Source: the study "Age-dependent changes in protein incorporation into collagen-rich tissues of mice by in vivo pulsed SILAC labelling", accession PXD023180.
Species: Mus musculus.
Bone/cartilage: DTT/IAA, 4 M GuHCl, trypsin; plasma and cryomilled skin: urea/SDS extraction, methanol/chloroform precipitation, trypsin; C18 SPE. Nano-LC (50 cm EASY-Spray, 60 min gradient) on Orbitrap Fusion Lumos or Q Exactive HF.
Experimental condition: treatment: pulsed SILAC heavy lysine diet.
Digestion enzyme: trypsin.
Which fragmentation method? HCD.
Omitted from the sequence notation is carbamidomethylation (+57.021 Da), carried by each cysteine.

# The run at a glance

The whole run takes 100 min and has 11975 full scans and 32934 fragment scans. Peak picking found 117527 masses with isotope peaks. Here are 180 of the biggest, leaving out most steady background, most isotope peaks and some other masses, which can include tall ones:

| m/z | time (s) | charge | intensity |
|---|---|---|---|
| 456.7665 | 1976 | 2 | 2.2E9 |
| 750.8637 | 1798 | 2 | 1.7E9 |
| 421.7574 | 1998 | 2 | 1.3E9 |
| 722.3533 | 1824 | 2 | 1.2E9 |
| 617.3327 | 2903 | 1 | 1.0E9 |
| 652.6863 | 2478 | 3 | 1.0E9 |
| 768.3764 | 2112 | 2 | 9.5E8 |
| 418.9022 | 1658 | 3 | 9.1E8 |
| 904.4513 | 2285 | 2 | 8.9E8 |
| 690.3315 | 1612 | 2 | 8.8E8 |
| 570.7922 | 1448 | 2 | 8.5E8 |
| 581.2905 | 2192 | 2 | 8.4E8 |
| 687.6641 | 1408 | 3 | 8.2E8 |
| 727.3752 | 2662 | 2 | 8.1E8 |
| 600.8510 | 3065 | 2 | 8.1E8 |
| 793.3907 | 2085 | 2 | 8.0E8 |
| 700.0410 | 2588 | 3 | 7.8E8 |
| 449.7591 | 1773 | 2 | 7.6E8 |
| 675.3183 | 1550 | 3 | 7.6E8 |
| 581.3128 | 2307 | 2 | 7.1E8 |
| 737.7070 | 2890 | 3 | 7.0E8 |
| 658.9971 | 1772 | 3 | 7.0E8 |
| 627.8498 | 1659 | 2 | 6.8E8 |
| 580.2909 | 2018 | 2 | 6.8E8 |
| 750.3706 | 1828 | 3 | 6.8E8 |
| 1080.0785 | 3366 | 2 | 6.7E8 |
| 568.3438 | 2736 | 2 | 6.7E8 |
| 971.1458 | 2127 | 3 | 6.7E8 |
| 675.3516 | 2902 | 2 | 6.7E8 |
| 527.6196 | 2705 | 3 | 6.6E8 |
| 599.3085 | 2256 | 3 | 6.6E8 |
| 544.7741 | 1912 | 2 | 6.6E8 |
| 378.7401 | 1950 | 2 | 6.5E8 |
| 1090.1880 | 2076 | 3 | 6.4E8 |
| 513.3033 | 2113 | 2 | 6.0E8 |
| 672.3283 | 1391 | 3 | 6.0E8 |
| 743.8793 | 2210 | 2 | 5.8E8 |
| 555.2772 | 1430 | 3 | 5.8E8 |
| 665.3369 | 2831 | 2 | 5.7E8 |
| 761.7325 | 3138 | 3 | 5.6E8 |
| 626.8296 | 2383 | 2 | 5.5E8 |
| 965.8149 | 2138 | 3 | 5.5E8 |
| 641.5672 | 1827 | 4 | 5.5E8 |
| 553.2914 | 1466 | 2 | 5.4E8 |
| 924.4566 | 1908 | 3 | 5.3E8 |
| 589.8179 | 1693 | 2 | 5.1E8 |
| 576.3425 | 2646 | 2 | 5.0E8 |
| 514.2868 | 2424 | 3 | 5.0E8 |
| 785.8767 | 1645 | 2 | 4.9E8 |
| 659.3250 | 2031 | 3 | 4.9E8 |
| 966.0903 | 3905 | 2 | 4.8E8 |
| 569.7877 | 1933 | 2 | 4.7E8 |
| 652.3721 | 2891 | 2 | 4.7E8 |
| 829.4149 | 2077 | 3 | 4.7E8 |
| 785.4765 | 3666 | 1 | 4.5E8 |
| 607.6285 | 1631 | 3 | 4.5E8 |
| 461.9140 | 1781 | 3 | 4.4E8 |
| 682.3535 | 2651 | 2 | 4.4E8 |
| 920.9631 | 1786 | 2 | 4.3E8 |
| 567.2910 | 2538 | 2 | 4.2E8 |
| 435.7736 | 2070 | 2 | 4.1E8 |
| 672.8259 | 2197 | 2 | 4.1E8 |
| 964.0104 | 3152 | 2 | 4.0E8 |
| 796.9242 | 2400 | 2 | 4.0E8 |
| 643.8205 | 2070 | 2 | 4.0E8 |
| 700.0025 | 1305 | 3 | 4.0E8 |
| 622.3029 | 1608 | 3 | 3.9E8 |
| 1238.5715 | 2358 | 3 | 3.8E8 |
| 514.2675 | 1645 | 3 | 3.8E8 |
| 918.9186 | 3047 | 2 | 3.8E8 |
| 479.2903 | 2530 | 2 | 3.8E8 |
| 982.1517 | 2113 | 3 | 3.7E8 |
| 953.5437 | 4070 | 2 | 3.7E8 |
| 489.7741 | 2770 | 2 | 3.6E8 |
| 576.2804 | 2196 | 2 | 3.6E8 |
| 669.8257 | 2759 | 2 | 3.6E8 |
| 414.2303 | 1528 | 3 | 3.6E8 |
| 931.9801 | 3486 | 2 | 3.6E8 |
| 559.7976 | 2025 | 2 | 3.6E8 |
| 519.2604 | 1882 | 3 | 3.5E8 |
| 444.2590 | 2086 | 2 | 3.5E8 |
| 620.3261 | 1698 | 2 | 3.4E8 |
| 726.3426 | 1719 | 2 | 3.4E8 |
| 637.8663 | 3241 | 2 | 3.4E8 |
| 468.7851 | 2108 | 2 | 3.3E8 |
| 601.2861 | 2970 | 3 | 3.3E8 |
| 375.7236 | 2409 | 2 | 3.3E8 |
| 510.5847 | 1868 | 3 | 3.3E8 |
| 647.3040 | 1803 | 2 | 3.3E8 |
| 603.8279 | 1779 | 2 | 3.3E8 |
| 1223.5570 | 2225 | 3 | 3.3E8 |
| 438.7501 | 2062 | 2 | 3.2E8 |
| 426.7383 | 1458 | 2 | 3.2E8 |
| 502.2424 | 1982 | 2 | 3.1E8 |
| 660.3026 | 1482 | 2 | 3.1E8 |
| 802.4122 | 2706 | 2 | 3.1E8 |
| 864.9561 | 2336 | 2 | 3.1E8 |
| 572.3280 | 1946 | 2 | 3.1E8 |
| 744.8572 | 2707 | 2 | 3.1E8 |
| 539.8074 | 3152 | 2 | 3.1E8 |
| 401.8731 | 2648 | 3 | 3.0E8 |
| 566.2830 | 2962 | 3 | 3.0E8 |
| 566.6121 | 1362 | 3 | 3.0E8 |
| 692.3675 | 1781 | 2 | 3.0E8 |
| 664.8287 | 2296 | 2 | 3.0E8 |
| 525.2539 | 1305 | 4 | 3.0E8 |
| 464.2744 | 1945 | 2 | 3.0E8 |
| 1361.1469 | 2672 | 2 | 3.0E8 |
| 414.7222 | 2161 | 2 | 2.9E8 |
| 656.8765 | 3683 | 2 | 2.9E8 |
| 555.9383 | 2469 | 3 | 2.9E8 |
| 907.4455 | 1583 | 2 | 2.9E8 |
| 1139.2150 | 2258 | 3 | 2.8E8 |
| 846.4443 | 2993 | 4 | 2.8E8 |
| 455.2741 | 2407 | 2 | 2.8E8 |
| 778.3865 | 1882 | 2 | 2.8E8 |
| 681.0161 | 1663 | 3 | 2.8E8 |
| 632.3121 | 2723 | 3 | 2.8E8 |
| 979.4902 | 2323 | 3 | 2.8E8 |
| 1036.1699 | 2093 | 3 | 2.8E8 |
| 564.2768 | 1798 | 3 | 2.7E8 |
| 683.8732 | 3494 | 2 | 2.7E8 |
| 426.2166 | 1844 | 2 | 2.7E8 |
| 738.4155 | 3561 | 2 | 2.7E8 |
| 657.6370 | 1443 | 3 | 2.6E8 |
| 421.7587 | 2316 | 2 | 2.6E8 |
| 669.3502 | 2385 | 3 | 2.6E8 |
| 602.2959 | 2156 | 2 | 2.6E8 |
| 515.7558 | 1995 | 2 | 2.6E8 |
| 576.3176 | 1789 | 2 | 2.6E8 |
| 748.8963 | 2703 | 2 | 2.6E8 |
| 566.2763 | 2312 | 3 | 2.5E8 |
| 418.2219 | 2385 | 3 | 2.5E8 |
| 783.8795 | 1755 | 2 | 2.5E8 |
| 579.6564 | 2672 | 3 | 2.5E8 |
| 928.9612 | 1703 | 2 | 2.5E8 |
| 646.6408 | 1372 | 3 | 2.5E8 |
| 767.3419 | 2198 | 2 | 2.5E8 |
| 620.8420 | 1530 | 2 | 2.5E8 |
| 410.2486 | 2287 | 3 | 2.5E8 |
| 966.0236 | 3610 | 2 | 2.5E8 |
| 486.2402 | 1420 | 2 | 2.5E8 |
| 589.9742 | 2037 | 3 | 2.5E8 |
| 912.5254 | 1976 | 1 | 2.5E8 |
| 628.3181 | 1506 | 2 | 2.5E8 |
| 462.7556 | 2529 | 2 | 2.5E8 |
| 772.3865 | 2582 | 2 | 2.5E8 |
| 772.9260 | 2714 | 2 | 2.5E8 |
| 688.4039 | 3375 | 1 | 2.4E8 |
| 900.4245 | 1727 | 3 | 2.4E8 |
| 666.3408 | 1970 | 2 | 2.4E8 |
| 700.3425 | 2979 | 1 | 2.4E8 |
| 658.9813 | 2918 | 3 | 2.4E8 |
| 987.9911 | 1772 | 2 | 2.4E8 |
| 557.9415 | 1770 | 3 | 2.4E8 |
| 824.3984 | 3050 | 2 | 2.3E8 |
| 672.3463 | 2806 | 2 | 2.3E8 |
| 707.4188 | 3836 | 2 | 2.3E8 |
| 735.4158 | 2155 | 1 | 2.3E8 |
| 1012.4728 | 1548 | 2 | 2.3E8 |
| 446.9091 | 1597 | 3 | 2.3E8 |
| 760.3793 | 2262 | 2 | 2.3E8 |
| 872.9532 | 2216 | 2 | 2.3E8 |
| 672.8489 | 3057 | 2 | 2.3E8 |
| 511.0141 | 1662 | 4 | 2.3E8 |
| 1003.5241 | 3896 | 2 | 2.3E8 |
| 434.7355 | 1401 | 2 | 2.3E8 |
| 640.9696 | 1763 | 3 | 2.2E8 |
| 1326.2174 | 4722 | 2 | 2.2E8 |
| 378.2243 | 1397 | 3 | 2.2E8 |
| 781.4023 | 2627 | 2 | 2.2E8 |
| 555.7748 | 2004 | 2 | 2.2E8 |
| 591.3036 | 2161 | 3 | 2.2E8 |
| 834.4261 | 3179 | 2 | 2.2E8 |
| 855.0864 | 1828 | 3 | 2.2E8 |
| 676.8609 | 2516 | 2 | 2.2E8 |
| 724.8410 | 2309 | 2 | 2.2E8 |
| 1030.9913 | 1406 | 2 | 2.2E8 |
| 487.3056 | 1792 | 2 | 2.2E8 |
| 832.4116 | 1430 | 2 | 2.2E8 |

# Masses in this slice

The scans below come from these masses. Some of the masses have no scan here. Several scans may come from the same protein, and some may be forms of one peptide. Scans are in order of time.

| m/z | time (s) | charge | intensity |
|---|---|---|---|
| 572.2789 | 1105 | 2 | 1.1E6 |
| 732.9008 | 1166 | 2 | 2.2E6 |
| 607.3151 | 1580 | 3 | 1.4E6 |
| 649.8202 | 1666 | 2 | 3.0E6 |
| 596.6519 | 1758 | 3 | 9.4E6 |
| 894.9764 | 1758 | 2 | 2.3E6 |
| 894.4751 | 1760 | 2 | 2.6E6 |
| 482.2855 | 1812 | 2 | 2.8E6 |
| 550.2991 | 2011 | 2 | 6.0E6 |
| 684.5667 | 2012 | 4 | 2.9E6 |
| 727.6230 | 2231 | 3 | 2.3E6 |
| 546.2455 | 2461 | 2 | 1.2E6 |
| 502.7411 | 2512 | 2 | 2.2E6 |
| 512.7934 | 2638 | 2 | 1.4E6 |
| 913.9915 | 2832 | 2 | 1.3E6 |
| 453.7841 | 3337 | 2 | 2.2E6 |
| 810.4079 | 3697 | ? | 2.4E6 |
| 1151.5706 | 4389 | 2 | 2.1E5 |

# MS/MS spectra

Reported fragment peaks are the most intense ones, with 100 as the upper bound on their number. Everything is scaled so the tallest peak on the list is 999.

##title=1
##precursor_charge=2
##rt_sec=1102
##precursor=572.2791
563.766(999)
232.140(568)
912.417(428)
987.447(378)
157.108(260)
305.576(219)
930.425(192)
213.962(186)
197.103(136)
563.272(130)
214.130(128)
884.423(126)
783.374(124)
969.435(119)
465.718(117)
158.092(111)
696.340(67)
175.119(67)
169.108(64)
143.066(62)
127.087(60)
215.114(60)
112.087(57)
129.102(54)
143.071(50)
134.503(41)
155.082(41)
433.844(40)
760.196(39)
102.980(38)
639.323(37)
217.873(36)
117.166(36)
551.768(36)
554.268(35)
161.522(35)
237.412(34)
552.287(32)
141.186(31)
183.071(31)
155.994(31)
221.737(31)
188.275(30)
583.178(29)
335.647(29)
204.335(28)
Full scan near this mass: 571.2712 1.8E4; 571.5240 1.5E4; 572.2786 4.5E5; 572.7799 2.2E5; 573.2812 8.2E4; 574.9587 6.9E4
Identified fragments: 175.119 [y1], 232.140 [y2], 930.425 [y10], 465.718 [y10^2], 987.447 [y11], 214.130 [b2], 552.287 [b6], 639.323 [b7], 696.340 [b8], 783.374 [b9], 912.417 [b10], 969.435 [b11], 157.108 [y1-H2O], 158.092 [y1-NH3], 215.114 [y2-NH3], 197.103 [b2-NH3], 884.423 [a10], 563.272 [parent-H2O^2], 563.766 [parent-NH3^2], 127.087 [int. GP-CO], 155.082 [int. GP], 112.087 [immonium R-NH3]
Shortlist: {"RGPP[+15.9949]GASGSEGR": "likely, 70%", "other": "unlikely, 30%"}
Protein: Collagen alpha-1(XI) chain (Col11a1, Q61245), if the peptide is right

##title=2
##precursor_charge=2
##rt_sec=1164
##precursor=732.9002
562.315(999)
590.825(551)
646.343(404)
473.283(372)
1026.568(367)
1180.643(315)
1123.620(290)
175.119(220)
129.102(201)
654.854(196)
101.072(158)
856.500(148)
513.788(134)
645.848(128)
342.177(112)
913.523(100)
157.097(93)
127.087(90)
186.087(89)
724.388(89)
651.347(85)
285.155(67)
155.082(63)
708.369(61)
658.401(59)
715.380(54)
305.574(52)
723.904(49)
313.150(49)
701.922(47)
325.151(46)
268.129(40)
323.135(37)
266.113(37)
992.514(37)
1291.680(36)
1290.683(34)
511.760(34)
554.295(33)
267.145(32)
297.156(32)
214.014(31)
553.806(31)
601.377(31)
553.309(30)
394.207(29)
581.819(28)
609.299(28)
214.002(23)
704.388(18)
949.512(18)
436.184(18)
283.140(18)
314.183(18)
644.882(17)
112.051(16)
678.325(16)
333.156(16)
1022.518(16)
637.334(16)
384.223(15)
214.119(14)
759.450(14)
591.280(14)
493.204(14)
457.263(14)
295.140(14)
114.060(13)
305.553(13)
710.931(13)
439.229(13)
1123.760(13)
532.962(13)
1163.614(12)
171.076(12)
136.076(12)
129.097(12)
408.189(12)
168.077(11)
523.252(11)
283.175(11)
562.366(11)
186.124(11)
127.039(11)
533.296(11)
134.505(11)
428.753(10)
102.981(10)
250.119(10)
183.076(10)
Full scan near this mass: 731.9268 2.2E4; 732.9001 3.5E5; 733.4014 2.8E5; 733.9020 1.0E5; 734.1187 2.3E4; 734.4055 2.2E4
Identified fragments: 175.119 [y1], 473.283 [y4], 601.377 [y5], 658.401 [y6], 759.450 [y7], 856.500 [y8], 428.753 [y8^2], 913.523 [y9], 457.263 [y9^2], 1026.568 [y10], 513.788 [y10^2], 1123.620 [y11], 562.315 [y11^2], 1180.643 [y12], 590.825 [y12^2], 654.854 [y13^2], 704.388 [y14^2], 157.097 [b2], 285.155 [b3], 342.177 [b4], 439.229 [b5], 609.299 [b7], 992.514 [b11], 1290.683 [b14], 645.848 [b14^2], 553.309 [y11-H2O^2], 553.806 [y11-NH3^2], 1163.614 [y12-NH3], 581.819 [y12-H2O^2], 1291.680 [y13-NH3], 646.343 [y13-NH3^2], 267.145 [b3-H2O], 268.129 [b3-NH3], 325.151 [b4-NH3], 637.334 [b14-NH3^2], 129.102 [a2], 314.183 [a4], 724.388 [parent-NH3^2], 127.087 [int. GP-CO], 155.082 [int. GP], 171.076 [int. P[+15.9949]G], 186.087 [int. QG], 186.124 [int. GK], 283.140 [int. QGP], 313.150 [int. GPTG], 384.223 [int. PTGK], 523.252 [int. PP[+15.9949]GPTG], 554.295 [int. P[+15.9949]GPTGK], 101.072 [immonium Q]
Shortlist: {"GVQGPP[+15.9949]GPTGKP[+15.9949]GKR": "likely, 75%", "other": "unlikely, 25%"}
Protein: Collagen alpha-1(XI) chain (Col11a1, Q61245), if the peptide is right

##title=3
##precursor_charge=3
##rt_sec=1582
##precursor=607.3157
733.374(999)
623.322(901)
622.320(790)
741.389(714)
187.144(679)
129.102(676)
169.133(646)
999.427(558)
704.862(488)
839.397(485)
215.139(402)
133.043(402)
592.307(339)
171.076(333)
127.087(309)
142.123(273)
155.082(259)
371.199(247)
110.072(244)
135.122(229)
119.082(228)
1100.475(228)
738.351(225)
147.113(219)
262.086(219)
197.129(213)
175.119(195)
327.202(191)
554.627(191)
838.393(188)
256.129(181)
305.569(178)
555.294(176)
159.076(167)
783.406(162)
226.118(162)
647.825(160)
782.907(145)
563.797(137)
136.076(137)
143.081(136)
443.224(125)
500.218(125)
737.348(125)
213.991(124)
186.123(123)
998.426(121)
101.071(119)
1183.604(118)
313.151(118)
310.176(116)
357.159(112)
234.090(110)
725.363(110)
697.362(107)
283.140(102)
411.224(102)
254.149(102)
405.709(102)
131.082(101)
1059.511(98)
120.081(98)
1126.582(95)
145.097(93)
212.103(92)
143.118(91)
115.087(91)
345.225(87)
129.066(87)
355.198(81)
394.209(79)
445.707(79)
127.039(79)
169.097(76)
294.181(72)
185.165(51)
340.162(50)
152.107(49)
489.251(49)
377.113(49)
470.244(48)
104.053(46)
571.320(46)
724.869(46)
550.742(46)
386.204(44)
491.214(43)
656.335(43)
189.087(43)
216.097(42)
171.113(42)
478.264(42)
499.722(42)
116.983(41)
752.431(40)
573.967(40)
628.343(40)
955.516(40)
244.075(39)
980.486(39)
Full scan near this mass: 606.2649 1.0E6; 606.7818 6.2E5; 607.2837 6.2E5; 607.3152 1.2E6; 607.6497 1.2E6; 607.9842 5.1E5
Identified fragments: 175.119 [y1], 345.225 [y3], 571.320 [y5], 628.343 [y6], 741.389 [y7], 371.199 [y7^2], 1126.582 [y11], 563.797 [y11^2], 1183.604 [y12], 592.307 [y12^2], 656.335 [y13^2], 704.862 [y14^2], 733.374 [y15^2], 782.907 [y16^2], 554.627 [y17^3], 159.076 [b2], 256.129 [b3], 355.198 [b4], 647.825 [y13-NH3^2], 394.209 [b5-H2O], 131.082 [a2], 327.202 [a4], 254.149 [int. GPV], 283.140 [int. GPQ], 340.162 [int. GPQG], 386.204 [int. P[+15.9949]SGK], 101.071 [immonium Q], 783.406 [y16^2 M+1]
Shortlist: {"TGPVGPQGP[+15.9949]SGKP[+15.9949]GPEGLR": "likely, 70%", "other": "unlikely, 30%"}
Protein: Collagen alpha-1(XI) chain (Col11a1, Q61245), if the peptide is right

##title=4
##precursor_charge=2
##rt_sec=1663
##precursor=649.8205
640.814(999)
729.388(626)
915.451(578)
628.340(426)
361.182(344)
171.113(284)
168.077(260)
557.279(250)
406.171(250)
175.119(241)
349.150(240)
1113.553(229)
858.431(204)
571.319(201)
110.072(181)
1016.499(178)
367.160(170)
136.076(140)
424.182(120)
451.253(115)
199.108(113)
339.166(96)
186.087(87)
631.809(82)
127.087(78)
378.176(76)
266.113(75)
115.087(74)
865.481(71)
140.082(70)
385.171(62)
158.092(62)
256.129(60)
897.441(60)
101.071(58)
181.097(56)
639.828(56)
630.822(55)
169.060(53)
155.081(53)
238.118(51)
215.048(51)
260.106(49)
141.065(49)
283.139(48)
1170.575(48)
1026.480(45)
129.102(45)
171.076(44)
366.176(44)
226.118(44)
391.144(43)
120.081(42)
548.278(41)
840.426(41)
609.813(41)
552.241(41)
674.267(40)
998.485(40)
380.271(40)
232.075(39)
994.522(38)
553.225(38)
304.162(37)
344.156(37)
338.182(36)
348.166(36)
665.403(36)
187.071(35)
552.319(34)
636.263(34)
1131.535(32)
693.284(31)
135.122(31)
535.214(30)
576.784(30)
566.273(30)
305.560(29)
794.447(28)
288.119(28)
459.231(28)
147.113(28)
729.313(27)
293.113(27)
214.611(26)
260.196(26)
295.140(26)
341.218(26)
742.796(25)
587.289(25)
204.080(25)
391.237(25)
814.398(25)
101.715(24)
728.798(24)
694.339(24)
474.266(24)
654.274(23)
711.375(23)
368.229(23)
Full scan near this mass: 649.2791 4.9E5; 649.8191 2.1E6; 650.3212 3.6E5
Identified fragments: 175.119 [y1], 304.162 [y2], 361.182 [y3], 474.266 [y4], 571.319 [y5], 628.340 [y6], 729.388 [y7], 858.431 [y8], 915.451 [y9], 1016.499 [y10], 1113.553 [y11], 557.279 [y11^2], 1170.575 [y12], 186.087 [b2], 283.139 [b3], 344.156 [y3-NH3], 711.375 [y7-H2O], 840.426 [y8-H2O], 897.441 [y9-H2O], 998.485 [y10-H2O], 548.278 [y11-H2O^2], 576.784 [y12-H2O^2], 168.077 [b2-H2O], 169.060 [b2-NH3], 266.113 [b3-NH3], 366.176 [b4-H2O], 367.160 [b4-NH3], 424.182 [b5-NH3], 552.241 [b6-H2O], 553.225 [b6-NH3], 654.274 [b7-NH3], 101.071 [a1], 158.092 [a2], 640.814 [parent-H2O^2], 127.087 [int. GP-CO], 155.081 [int. GP], 171.113 [int. IG], 181.097 [int. PT-H2O], 187.071 [int. GE], 199.108 [int. PT], 238.118 [int. GPT-H2O], 256.129 [int. GPT], 288.119 [int. TGE], 385.171 [int. PTGE]
Shortlist: {"QGPTGETGPIGER": "confident, 99%"}
Protein: Collagen alpha-1(XI) chain (Col11a1, Q61245)

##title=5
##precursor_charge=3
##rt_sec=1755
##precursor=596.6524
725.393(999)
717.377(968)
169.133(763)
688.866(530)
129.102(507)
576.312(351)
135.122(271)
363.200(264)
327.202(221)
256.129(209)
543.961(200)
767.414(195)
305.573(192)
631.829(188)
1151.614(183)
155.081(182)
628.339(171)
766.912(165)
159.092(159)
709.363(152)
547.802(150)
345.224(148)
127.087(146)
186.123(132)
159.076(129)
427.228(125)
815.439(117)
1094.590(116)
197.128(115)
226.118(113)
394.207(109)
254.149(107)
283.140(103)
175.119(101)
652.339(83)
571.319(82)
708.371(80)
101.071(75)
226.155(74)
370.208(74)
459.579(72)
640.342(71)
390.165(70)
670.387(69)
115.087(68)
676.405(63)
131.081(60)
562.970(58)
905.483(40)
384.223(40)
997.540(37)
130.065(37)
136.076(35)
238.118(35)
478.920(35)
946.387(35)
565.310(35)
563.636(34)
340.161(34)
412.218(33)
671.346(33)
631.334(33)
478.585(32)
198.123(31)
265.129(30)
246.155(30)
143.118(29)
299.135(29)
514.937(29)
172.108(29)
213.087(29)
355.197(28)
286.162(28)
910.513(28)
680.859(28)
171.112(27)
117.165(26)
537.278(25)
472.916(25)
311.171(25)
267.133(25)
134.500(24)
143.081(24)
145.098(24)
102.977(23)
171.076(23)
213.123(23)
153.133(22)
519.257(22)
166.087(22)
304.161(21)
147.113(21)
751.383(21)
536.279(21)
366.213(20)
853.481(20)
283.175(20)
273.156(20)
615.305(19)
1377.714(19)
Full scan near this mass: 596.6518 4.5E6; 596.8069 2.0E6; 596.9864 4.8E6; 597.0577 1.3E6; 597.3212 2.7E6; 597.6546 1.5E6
Identified fragments: 175.119 [y1], 345.224 [y3], 571.319 [y5], 286.162 [y5^2], 628.339 [y6], 725.393 [y7], 363.200 [y7^2], 853.481 [y8], 910.513 [y9], 997.540 [y10], 1094.590 [y11], 547.802 [y11^2], 1151.614 [y12], 576.312 [y12^2], 640.342 [y13^2], 688.866 [y14^2], 717.377 [y15^2], 766.912 [y16^2], 815.439 [y17^2], 543.961 [y17^3], 562.970 [y18^3], 159.076 [b2], 256.129 [b3], 355.197 [b4], 412.218 [b5], 708.371 [y7-NH3], 631.334 [y13-H2O^2], 631.829 [y13-NH3^2], 238.118 [b3-H2O], 394.207 [b5-H2O], 131.081 [a2], 327.202 [a4], 384.223 [a5], 127.087 [int. GP-CO], 143.118 [int. GL-CO], 155.081 [int. GP], 169.133 [int. PV-CO], 171.112 [int. GL], 186.123 [int. GK], 197.128 [int. PV], 198.123 [int. PQ-CO], 226.118 [int. PQ], 226.155 [int. KP], 254.149 [int. GPV], 273.156 [int. SGK], 283.140 [int. GPQ], 283.175 [int. GKP], 299.135 [int. GPSG], 311.171 [int. GPVG], 340.161 [int. GPQG], 370.208 [int. PSGK], 536.279 [int. PVGPQG], 101.071 [immonium Q], 767.414 [y16^2 M+1]
Shortlist: {"TGPVGPQGPSGKPGPEGLR": "confident, 99%"}
Protein: Collagen alpha-1(XI) chain (Col11a1, Q61245)

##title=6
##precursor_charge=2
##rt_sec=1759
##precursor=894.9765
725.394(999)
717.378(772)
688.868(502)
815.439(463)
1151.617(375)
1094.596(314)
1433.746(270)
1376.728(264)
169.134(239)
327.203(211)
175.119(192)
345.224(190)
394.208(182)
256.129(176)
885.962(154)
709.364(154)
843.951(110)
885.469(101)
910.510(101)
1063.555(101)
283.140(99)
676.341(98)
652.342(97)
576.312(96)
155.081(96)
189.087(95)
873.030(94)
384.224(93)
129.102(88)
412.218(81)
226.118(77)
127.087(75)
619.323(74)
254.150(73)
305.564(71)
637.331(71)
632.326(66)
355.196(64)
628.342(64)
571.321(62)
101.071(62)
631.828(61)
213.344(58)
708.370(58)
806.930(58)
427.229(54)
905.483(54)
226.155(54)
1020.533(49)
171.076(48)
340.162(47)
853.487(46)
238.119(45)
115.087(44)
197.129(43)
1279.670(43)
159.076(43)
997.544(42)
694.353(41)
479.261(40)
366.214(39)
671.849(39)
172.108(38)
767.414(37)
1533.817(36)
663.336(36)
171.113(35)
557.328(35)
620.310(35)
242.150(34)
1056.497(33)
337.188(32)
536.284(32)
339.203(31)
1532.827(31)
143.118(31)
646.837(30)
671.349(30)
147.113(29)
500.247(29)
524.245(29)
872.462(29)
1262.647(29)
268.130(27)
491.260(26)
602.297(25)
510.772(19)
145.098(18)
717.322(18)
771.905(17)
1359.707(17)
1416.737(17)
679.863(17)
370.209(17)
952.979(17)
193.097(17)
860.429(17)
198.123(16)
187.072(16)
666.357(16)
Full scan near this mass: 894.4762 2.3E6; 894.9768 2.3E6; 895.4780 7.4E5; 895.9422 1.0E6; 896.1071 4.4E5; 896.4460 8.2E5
Identified fragments: 175.119 [y1], 345.224 [y3], 571.321 [y5], 628.342 [y6], 725.394 [y7], 853.487 [y8], 910.510 [y9], 997.544 [y10], 1094.596 [y11], 1151.617 [y12], 576.312 [y12^2], 1279.670 [y13], 1376.728 [y14], 688.868 [y14^2], 1433.746 [y15], 717.378 [y15^2], 1532.827 [y16], 815.439 [y17^2], 843.951 [y18^2], 159.076 [b2], 256.129 [b3], 355.196 [b4], 412.218 [b5], 637.331 [b7], 694.353 [b8], 1063.555 [b12], 708.370 [y7-NH3], 1262.647 [y13-NH3], 631.828 [y13-NH3^2], 1359.707 [y14-NH3], 679.863 [y14-H2O^2], 806.930 [y17-NH3^2], 238.119 [b3-H2O], 337.188 [b4-H2O], 394.208 [b5-H2O], 491.260 [b6-H2O], 619.323 [b7-H2O], 620.310 [b7-NH3], 676.341 [b8-H2O], 860.429 [b10-H2O], 327.203 [a4], 384.224 [a5], 666.357 [a8], 885.469 [parent-H2O^2], 885.962 [parent-NH3^2], 127.087 [int. GP-CO], 143.118 [int. GL-CO], 155.081 [int. GP], 169.134 [int. PV-CO], 171.113 [int. GL], 187.072 [int. EG], 197.129 [int. PV], 198.123 [int. PQ-CO], 226.118 [int. PQ], 226.155 [int. KP], 254.150 [int. GPV], 283.140 [int. GPQ], 340.162 [int. GPQG], 370.209 [int. PSGK], 479.261 [int. PVGPQ], 524.245 [int. PQGPSG], 536.284 [int. PVGPQG], 101.071 [immonium Q], 632.326 [y13-NH3^2 M+1], 1533.817 [y16 M+1]
Shortlist: {"TGPVGPQGPSGKPGPEGLR selected as M+1": "confident, 99%"}
Protein: Collagen alpha-1(XI) chain (Col11a1, Q61245)

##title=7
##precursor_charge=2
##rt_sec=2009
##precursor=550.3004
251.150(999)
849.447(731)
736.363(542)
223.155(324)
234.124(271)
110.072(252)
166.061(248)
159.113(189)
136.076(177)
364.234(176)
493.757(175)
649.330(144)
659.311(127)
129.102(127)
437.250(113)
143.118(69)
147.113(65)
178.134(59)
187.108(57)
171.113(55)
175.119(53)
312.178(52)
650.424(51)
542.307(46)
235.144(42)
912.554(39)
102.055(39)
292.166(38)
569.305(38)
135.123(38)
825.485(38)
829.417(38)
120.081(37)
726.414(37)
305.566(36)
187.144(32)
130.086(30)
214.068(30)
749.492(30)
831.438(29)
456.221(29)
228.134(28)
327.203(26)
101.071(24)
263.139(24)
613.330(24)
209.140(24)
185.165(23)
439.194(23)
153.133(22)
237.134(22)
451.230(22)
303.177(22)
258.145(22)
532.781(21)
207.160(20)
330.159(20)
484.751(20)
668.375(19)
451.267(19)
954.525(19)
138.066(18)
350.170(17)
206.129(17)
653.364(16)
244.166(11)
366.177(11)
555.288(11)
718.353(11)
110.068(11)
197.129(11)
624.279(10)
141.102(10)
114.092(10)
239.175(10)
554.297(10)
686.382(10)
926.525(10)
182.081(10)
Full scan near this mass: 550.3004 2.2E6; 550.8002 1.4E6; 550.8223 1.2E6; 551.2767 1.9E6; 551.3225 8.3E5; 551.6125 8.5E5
Identified fragments: 182.081 [y1], 437.250 [y3], 649.330 [y5], 736.363 [y6], 849.447 [y7], 493.757 [y8^2], 251.150 [b2], 364.234 [b3], 451.267 [b4], 263.139 [y2-H2O], 718.353 [y6-H2O], 831.438 [y7-H2O], 484.751 [y8-H2O^2], 223.155 [a2], 456.221 [int. SPDR], 110.072 [immonium H], 136.076 [immonium Y]
Shortlist: {"LHISPDRVY": "confident, 99%"}
Protein: Macrophage migration inhibitory factor (Mif, P34884)

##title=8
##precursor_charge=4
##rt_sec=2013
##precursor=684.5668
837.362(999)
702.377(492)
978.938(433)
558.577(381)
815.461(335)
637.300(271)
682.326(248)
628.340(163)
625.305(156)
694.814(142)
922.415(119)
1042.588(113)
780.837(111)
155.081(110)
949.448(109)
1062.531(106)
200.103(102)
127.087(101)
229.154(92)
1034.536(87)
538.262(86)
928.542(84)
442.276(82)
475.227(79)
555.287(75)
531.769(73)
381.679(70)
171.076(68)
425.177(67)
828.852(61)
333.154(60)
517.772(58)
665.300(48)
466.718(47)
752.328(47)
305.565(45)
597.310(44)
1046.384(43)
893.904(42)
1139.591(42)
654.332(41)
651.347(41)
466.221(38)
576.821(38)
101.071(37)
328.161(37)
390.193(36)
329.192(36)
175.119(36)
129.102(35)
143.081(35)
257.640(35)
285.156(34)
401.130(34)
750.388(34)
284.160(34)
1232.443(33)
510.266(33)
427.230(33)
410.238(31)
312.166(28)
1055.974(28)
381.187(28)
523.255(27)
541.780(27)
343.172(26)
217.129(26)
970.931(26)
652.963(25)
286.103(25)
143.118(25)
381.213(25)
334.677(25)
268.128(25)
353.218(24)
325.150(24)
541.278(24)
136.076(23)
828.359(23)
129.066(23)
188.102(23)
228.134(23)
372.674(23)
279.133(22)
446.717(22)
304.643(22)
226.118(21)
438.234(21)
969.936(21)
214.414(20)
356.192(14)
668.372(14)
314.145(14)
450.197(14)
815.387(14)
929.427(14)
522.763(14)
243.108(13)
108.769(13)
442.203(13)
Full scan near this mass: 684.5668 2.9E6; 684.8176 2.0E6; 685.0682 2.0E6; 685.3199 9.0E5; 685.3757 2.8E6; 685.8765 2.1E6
Identified fragments: 175.119 [y1], 329.192 [y3], 442.276 [y4], 628.340 [y6], 929.427 [y9], 637.300 [y12^2], 694.814 [y13^2], 752.328 [y14^2], 780.837 [y15^2], 837.362 [y16^2], 558.577 [y16^3], 893.904 [y17^2], 922.415 [y18^2], 978.938 [y19^2], 652.963 [y19^3], 1055.974 [y21^2], 343.172 [b3], 625.305 [b6], 682.326 [b7], 390.193 [b8^2], 446.717 [b9^2], 949.448 [b10], 475.227 [b10^2], 1062.531 [b11], 531.769 [b11^2], 312.166 [y3-NH3], 828.359 [y16-H2O^2], 828.852 [y16-NH3^2], 969.936 [y19-H2O^2], 304.643 [b6-NH3^2], 665.300 [b7-NH3], 333.154 [b7-NH3^2], 381.187 [b8-H2O^2], 381.679 [b8-NH3^2], 466.221 [b10-H2O^2], 466.718 [b10-NH3^2], 522.763 [b11-H2O^2], 523.255 [b11-NH3^2], 597.310 [a6], 654.332 [a7], 1034.536 [a11], 127.087 [int. GP-CO], 143.081 [int. P[+15.9949]G-CO], 155.081 [int. GP], 171.076 [int. P[+15.9949]G], 226.118 [int. PQ], 268.128 [int. GPP[+15.9949]], 284.160 [int. P[+15.9949]GL], 286.103 [int. P[+15.9949]GD], 325.150 [int. GPP[+15.9949]G], 381.213 [int. PP[+15.9949]GL], 401.130 [int. P[+15.9949]GDD], 101.071 [immonium Q]
Shortlist: {"GERGPQGPP[+15.9949]GLP[+15.9949]GDDGMRGEDGEIGPR": "likely, 75%", "other": "unlikely, 25%"}
Protein: Collagen alpha-1(XI) chain (Col11a1, Q61245), if the peptide is right

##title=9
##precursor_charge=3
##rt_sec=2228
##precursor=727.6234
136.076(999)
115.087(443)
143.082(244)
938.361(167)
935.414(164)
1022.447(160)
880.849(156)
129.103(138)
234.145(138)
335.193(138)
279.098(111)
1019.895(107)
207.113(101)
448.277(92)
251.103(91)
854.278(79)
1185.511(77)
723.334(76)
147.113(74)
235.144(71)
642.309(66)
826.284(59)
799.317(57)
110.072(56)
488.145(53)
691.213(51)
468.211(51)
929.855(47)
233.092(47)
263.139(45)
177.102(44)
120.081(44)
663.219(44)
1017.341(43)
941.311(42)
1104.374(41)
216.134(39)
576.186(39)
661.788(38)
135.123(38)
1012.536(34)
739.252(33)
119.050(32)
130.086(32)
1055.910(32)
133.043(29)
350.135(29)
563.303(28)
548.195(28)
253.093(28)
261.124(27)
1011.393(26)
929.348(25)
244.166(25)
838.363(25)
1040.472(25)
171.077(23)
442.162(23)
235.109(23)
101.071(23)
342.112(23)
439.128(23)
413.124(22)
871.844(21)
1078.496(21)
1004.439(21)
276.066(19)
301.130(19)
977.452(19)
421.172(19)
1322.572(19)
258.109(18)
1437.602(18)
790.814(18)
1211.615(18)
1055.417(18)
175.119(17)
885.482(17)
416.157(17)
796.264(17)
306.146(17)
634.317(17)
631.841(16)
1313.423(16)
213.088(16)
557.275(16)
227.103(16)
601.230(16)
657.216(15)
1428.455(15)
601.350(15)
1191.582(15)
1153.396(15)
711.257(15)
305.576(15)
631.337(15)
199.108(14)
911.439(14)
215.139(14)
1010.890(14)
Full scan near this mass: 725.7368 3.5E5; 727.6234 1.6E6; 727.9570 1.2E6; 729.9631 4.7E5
Identified fragments: 147.113 [y1], 234.145 [y2], 335.193 [y3], 448.277 [y4], 563.303 [y5], 723.334 [y6], 838.363 [y7], 935.414 [y8], 468.211 [y8^2], 1022.447 [y9], 1185.511 [y10], 1322.572 [y11], 661.788 [y11^2], 1437.602 [y12], 799.317 [y13^2], 880.849 [y14^2], 938.361 [y15^2], 1019.895 [y16^2], 1055.417 [y17^2], 143.082 [b2], 306.146 [b3], 421.172 [b4], 129.103 [y1-H2O], 130.086 [y1-NH3], 216.134 [y2-H2O], 1004.439 [y9-H2O], 871.844 [y14-H2O^2], 929.855 [y15-NH3^2], 1010.890 [y16-H2O^2], 115.087 [a2], 207.113 [int. AY-CO], 213.088 [int. PD], 215.139 [int. LT], 233.092 [int. YS-H2O], 235.109 [int. AY], 251.103 [int. YS], 253.093 [int. DH], 276.066 [int. CD], 279.098 [int. YD], 301.130 [int. HY], 350.135 [int. AYD], 413.124 [int. CDH], 416.157 [int. DHY], 439.128 [int. DYC], 442.162 [int. YDY], 488.145 [int. PDCD], 576.186 [int. YCDH], 601.230 [int. PDCDL], 110.072 [immonium H], 133.043 [immonium C(cam)], 136.076 [immonium Y], 1011.393 [y16-H2O^2 M+1], 1055.910 [y17^2 M+1]
Shortlist: {"AAYDYCDHYSPDCDLTSK": "confident, 99%"}
Protein: Collagen alpha-1(XI) chain (Col11a1, Q61245)

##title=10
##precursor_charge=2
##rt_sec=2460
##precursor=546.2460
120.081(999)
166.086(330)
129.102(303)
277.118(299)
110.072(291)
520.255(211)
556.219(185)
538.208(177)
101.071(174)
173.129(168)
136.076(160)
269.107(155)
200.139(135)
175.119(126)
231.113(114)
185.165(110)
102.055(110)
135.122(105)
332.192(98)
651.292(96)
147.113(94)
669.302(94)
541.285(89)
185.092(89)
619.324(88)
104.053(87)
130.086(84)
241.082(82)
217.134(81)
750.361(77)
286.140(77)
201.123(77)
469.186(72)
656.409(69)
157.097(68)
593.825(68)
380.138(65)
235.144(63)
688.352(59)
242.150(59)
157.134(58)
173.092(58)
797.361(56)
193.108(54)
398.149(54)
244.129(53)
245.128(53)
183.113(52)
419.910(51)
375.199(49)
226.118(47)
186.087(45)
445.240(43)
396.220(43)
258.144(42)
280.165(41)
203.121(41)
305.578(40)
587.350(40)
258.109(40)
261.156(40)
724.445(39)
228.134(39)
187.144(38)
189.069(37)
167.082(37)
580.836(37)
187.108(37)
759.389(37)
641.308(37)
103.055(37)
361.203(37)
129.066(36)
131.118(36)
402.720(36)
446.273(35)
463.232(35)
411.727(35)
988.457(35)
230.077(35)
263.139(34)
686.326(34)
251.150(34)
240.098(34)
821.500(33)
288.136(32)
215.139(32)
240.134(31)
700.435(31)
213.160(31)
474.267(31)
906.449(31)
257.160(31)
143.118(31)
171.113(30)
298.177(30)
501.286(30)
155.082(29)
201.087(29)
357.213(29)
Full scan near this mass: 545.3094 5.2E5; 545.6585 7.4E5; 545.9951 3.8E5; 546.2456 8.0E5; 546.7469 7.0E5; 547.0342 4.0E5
Identified fragments: 166.086 [y1], 269.107 [b2], 398.149 [b3], 469.186 [b4], 556.219 [b5], 669.302 [b6], 797.361 [b7], 277.118 [y2-H2O], 380.138 [b3-H2O], 538.208 [b5-H2O], 651.292 [b6-H2O], 641.308 [a6], 101.071 [immonium Q], 102.055 [immonium E], 104.053 [immonium M], 110.072 [immonium H], 120.081 [immonium F]
Shortlist: {"HMEASLQEF": "confident, 99%"}
Protein: Insulin-like growth factor-binding protein 5 (Igfbp5, Q07079)

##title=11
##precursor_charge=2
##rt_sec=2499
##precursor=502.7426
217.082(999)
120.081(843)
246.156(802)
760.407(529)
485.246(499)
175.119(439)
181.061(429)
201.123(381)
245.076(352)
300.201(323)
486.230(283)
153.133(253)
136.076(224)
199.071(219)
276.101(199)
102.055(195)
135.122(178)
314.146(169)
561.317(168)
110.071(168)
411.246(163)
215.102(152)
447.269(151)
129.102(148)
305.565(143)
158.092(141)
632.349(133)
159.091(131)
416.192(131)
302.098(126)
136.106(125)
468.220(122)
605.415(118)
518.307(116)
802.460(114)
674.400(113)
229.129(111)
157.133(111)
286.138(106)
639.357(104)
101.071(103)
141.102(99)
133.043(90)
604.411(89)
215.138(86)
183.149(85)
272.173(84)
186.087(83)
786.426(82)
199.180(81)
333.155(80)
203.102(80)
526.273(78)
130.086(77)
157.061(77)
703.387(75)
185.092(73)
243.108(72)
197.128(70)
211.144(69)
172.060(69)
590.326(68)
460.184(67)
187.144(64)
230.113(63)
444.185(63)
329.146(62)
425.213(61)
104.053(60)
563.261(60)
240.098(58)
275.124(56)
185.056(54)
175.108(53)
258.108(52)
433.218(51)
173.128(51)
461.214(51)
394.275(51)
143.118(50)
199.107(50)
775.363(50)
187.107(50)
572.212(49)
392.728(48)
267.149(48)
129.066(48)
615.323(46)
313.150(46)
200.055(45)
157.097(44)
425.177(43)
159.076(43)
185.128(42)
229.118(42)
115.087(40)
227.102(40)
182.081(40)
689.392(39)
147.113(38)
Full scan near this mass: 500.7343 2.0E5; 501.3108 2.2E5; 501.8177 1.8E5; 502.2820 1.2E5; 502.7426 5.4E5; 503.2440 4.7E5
Identified fragments: 153.133 [y1], 300.201 [y2], 447.269 [y3], 518.307 [y4], 632.349 [y5], 703.387 [y6], 760.407 [y7], 245.076 [b2], 302.098 [b3], 135.122 [y1-H2O], 136.106 [y1-NH3], 615.323 [y5-NH3], 217.082 [a2], 240.098 [int. EGA-H2O], 243.108 [int. GAN], 258.108 [int. EGA], 314.146 [int. GANA], 333.155 [int. NAF], 102.055 [immonium E], 120.081 [immonium F]
Shortlist: {"DEGANAFFK[+6.0201]": "confident, 99%"}
Protein: ADP/ATP translocase 1 (Slc25a4, P48962)

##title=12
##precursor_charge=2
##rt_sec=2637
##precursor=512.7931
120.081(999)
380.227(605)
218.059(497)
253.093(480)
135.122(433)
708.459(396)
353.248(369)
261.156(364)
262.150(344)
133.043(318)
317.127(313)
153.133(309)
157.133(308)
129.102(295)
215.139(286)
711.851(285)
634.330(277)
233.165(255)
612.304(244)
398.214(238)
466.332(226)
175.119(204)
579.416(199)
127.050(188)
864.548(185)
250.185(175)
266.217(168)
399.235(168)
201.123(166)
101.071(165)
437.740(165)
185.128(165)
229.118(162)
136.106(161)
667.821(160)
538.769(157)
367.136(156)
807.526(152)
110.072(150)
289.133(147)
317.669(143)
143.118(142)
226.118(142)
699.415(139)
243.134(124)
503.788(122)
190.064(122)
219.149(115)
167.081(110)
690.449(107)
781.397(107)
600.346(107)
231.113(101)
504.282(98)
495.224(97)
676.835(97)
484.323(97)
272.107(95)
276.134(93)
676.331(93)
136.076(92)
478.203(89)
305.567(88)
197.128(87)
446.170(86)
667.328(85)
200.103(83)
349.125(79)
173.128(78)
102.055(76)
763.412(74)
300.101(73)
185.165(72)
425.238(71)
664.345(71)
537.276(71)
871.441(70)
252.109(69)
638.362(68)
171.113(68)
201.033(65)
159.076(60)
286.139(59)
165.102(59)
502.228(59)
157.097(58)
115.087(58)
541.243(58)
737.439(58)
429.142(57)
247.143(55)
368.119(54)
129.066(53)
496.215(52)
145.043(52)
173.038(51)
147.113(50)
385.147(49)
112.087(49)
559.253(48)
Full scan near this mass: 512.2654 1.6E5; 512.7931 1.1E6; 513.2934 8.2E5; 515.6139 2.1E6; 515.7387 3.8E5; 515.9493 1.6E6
Identified fragments: 153.133 [y1], 266.217 [y2], 353.248 [y3], 466.332 [y4], 579.416 [y5], 708.459 [y6], 807.526 [y7], 864.548 [y8], 218.059 [b2], 317.127 [b3], 446.170 [b4], 559.253 [b5], 135.122 [y1-H2O], 136.106 [y1-NH3], 690.449 [y6-H2O], 541.243 [b5-H2O], 133.043 [a1], 190.064 [a2], 289.133 [a3], 503.788 [parent-H2O^2], 504.282 [parent-NH3^2], 286.139 [int. GVE], 102.055 [immonium E]
Shortlist: {"CGVEIISLK[+6.0201]": "confident, 99%"}
Protein: Long-chain-fatty-acid--CoA ligase 1 (Acsl1, P41216)

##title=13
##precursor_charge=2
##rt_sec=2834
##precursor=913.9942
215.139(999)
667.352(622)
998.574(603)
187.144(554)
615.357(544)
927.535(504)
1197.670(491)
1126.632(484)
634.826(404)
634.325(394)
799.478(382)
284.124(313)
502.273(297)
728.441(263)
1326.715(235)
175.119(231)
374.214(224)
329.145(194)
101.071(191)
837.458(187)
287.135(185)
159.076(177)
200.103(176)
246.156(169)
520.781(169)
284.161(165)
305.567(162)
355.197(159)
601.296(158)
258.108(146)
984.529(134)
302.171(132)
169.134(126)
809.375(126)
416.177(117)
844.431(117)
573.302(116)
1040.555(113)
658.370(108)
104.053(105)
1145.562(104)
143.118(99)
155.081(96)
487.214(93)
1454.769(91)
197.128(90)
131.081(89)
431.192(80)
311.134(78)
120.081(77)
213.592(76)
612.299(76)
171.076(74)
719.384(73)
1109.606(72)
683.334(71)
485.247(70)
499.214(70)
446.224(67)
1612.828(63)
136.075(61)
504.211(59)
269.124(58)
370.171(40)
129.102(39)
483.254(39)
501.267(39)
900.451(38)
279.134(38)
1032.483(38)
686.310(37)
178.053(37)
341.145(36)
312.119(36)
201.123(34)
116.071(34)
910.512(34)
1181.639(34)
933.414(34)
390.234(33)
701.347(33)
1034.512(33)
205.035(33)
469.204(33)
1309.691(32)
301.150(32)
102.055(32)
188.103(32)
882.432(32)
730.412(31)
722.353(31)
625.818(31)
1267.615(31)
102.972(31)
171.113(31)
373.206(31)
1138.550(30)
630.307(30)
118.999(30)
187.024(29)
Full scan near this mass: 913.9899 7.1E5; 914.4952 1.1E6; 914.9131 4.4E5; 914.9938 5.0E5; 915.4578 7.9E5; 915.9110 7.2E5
Identified fragments: 175.119 [y1], 246.156 [y2], 374.214 [y3], 502.273 [y4], 615.357 [y5], 728.441 [y6], 799.478 [y7], 927.535 [y8], 998.574 [y9], 1126.632 [y10], 1197.670 [y11], 1326.715 [y12], 1454.769 [y13], 1612.828 [y15], 215.139 [b2], 302.171 [b3], 373.206 [b4], 501.267 [b5], 630.307 [b6], 701.347 [b7], 485.247 [y4-NH3], 910.512 [y8-NH3], 1109.606 [y10-NH3], 1309.691 [y12-NH3], 197.128 [b2-H2O], 284.161 [b3-H2O], 355.197 [b4-H2O], 483.254 [b5-H2O], 612.299 [b6-H2O], 683.334 [b7-H2O], 882.432 [b9-H2O], 187.144 [a2], 131.081 [int. SA-CO], 159.076 [int. SA], 200.103 [int. AQ], 201.123 [int. IS], 258.108 [int. QE], 269.124 [int. SAQ-H2O], 287.135 [int. SAQ], 311.134 [int. AQE-H2O], 329.145 [int. AQE], 416.177 [int. SAQE], 101.071 [immonium Q], 102.055 [immonium E]
Shortlist: {"TISAQEAQAQAILQQAR": "confident, 99%"}
Protein: Collagen alpha-1(XI) chain (Col11a1, Q61245)

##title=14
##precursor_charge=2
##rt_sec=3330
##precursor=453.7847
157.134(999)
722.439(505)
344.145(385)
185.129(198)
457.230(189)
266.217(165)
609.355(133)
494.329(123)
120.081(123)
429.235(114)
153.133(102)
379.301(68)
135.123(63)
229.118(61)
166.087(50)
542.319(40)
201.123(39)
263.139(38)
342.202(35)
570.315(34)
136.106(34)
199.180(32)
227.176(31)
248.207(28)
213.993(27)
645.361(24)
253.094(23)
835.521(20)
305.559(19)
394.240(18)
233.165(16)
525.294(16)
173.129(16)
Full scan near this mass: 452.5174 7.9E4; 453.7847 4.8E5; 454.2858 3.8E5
Identified fragments: 153.133 [y1], 266.217 [y2], 379.301 [y3], 494.329 [y4], 609.355 [y5], 722.439 [y6], 835.521 [y7], 185.129 [b2], 135.123 [y1-H2O], 136.106 [y1-NH3], 248.207 [y2-H2O], 157.134 [a2], 199.180 [int. IL-CO], 201.123 [int. LD-CO], 227.176 [int. IL], 229.118 [int. LD], 342.202 [int. ILD], 344.145 [int. LDD], 457.230 [int. ILDD]
Shortlist: {"AILDDLLK[+6.0201]": "confident, 99%"}
Protein: Long-chain-fatty-acid--CoA ligase 1 (Acsl1, P41216)

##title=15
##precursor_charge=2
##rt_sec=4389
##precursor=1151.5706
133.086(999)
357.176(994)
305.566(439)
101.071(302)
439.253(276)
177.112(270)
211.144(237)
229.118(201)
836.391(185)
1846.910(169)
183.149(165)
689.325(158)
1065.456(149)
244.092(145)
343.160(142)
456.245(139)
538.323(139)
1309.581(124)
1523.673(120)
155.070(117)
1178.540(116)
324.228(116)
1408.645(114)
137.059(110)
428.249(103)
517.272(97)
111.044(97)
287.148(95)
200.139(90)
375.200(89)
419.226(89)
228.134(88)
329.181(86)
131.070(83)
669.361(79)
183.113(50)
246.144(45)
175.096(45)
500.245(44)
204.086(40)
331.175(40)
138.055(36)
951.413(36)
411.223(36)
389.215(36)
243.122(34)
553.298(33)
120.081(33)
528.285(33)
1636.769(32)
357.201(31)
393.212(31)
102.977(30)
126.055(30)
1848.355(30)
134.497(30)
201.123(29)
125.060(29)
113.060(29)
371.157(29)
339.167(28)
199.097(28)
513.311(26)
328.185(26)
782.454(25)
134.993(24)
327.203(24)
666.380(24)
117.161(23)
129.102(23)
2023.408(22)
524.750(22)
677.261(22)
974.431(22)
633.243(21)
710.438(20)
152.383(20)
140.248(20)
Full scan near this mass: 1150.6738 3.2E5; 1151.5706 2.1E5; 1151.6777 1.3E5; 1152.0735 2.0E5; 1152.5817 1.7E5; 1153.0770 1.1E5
Identified fragments: 389.215 [y3], 517.272 [y4], 689.325 [y6], 836.391 [y7], 951.413 [y8], 1065.456 [y9], 1178.540 [y10], 1309.581 [y11], 1408.645 [y12], 1523.673 [y13], 1636.769 [y14], 1846.910 [y16], 229.118 [b2], 357.176 [b3], 456.245 [b4], 553.298 [b5], 666.380 [b6], 129.102 [y1-H2O], 500.245 [y4-NH3], 339.167 [b3-H2O], 201.123 [a2], 329.181 [a3], 428.249 [a4], 324.228 [int. PII], 328.185 [int. IDV], 343.160 [int. DQV], 439.253 [int. PIID], 538.323 [int. PIIDV], 669.361 [int. PIIDVM], 101.071 [immonium Q], 120.081 [immonium F]
Shortlist: {"IDQVPIIDVMINDFGDQNQK": "confident, 99%"}
Protein: Collagen alpha-1(XI) chain (Col11a1, Q61245)

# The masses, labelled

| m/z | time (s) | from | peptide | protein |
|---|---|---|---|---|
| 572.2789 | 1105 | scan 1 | RGPP[+15.9949]GASGSEGR (uncertain) | Col11a1, if the peptide is right |
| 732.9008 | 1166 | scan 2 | GVQGPP[+15.9949]GPTGKP[+15.9949]GKR (uncertain) | Col11a1, if the peptide is right |
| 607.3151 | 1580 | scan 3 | TGPVGPQGP[+15.9949]SGKP[+15.9949]GPEGLR (uncertain) | Col11a1, if the peptide is right |
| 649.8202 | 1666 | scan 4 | QGPTGETGPIGER | Col11a1 |
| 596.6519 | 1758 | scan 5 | TGPVGPQGPSGKPGPEGLR | Col11a1 |
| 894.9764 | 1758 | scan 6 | TGPVGPQGPSGKPGPEGLR selected as M+1 | Col11a1 |
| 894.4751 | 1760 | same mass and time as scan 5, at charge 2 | TGPVGPQGPSGKPGPEGLR | Col11a1 |
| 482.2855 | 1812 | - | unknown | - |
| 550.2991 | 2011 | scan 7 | LHISPDRVY | Mif |
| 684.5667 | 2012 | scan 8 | GERGPQGPP[+15.9949]GLP[+15.9949]GDDGMRGEDGEIGPR (uncertain) | Col11a1, if the peptide is right |
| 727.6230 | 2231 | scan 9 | AAYDYCDHYSPDCDLTSK | Col11a1 |
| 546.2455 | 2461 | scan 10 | HMEASLQEF | Igfbp5 |
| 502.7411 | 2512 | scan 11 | DEGANAFFK[+6.0201] | Slc25a4 |
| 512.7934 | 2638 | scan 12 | CGVEIISLK[+6.0201] | Acsl1 |
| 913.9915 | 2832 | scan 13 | TISAQEAQAQAILQQAR | Col11a1 |
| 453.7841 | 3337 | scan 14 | AILDDLLK[+6.0201] | Acsl1 |
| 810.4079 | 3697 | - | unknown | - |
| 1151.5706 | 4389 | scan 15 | IDQVPIIDVMINDFGDQNQK | Col11a1 |

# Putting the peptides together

- Scans 4, 5, 6, 9, 13 and 15: 5 peptides of Collagen alpha-1(XI) chain (Col11a1, Q61245). These scans cover residues 230-247, 506-522, 970-982, 1390-1408 and 1773-1792 of its 1804 residues. Scans 1, 2, 3 and 8 may belong here too.
- Scans 12 and 14: 2 peptides of Long-chain-fatty-acid--CoA ligase 1 (Acsl1, P41216). These scans cover residues 242-250 and 634-641 of its 699 residues.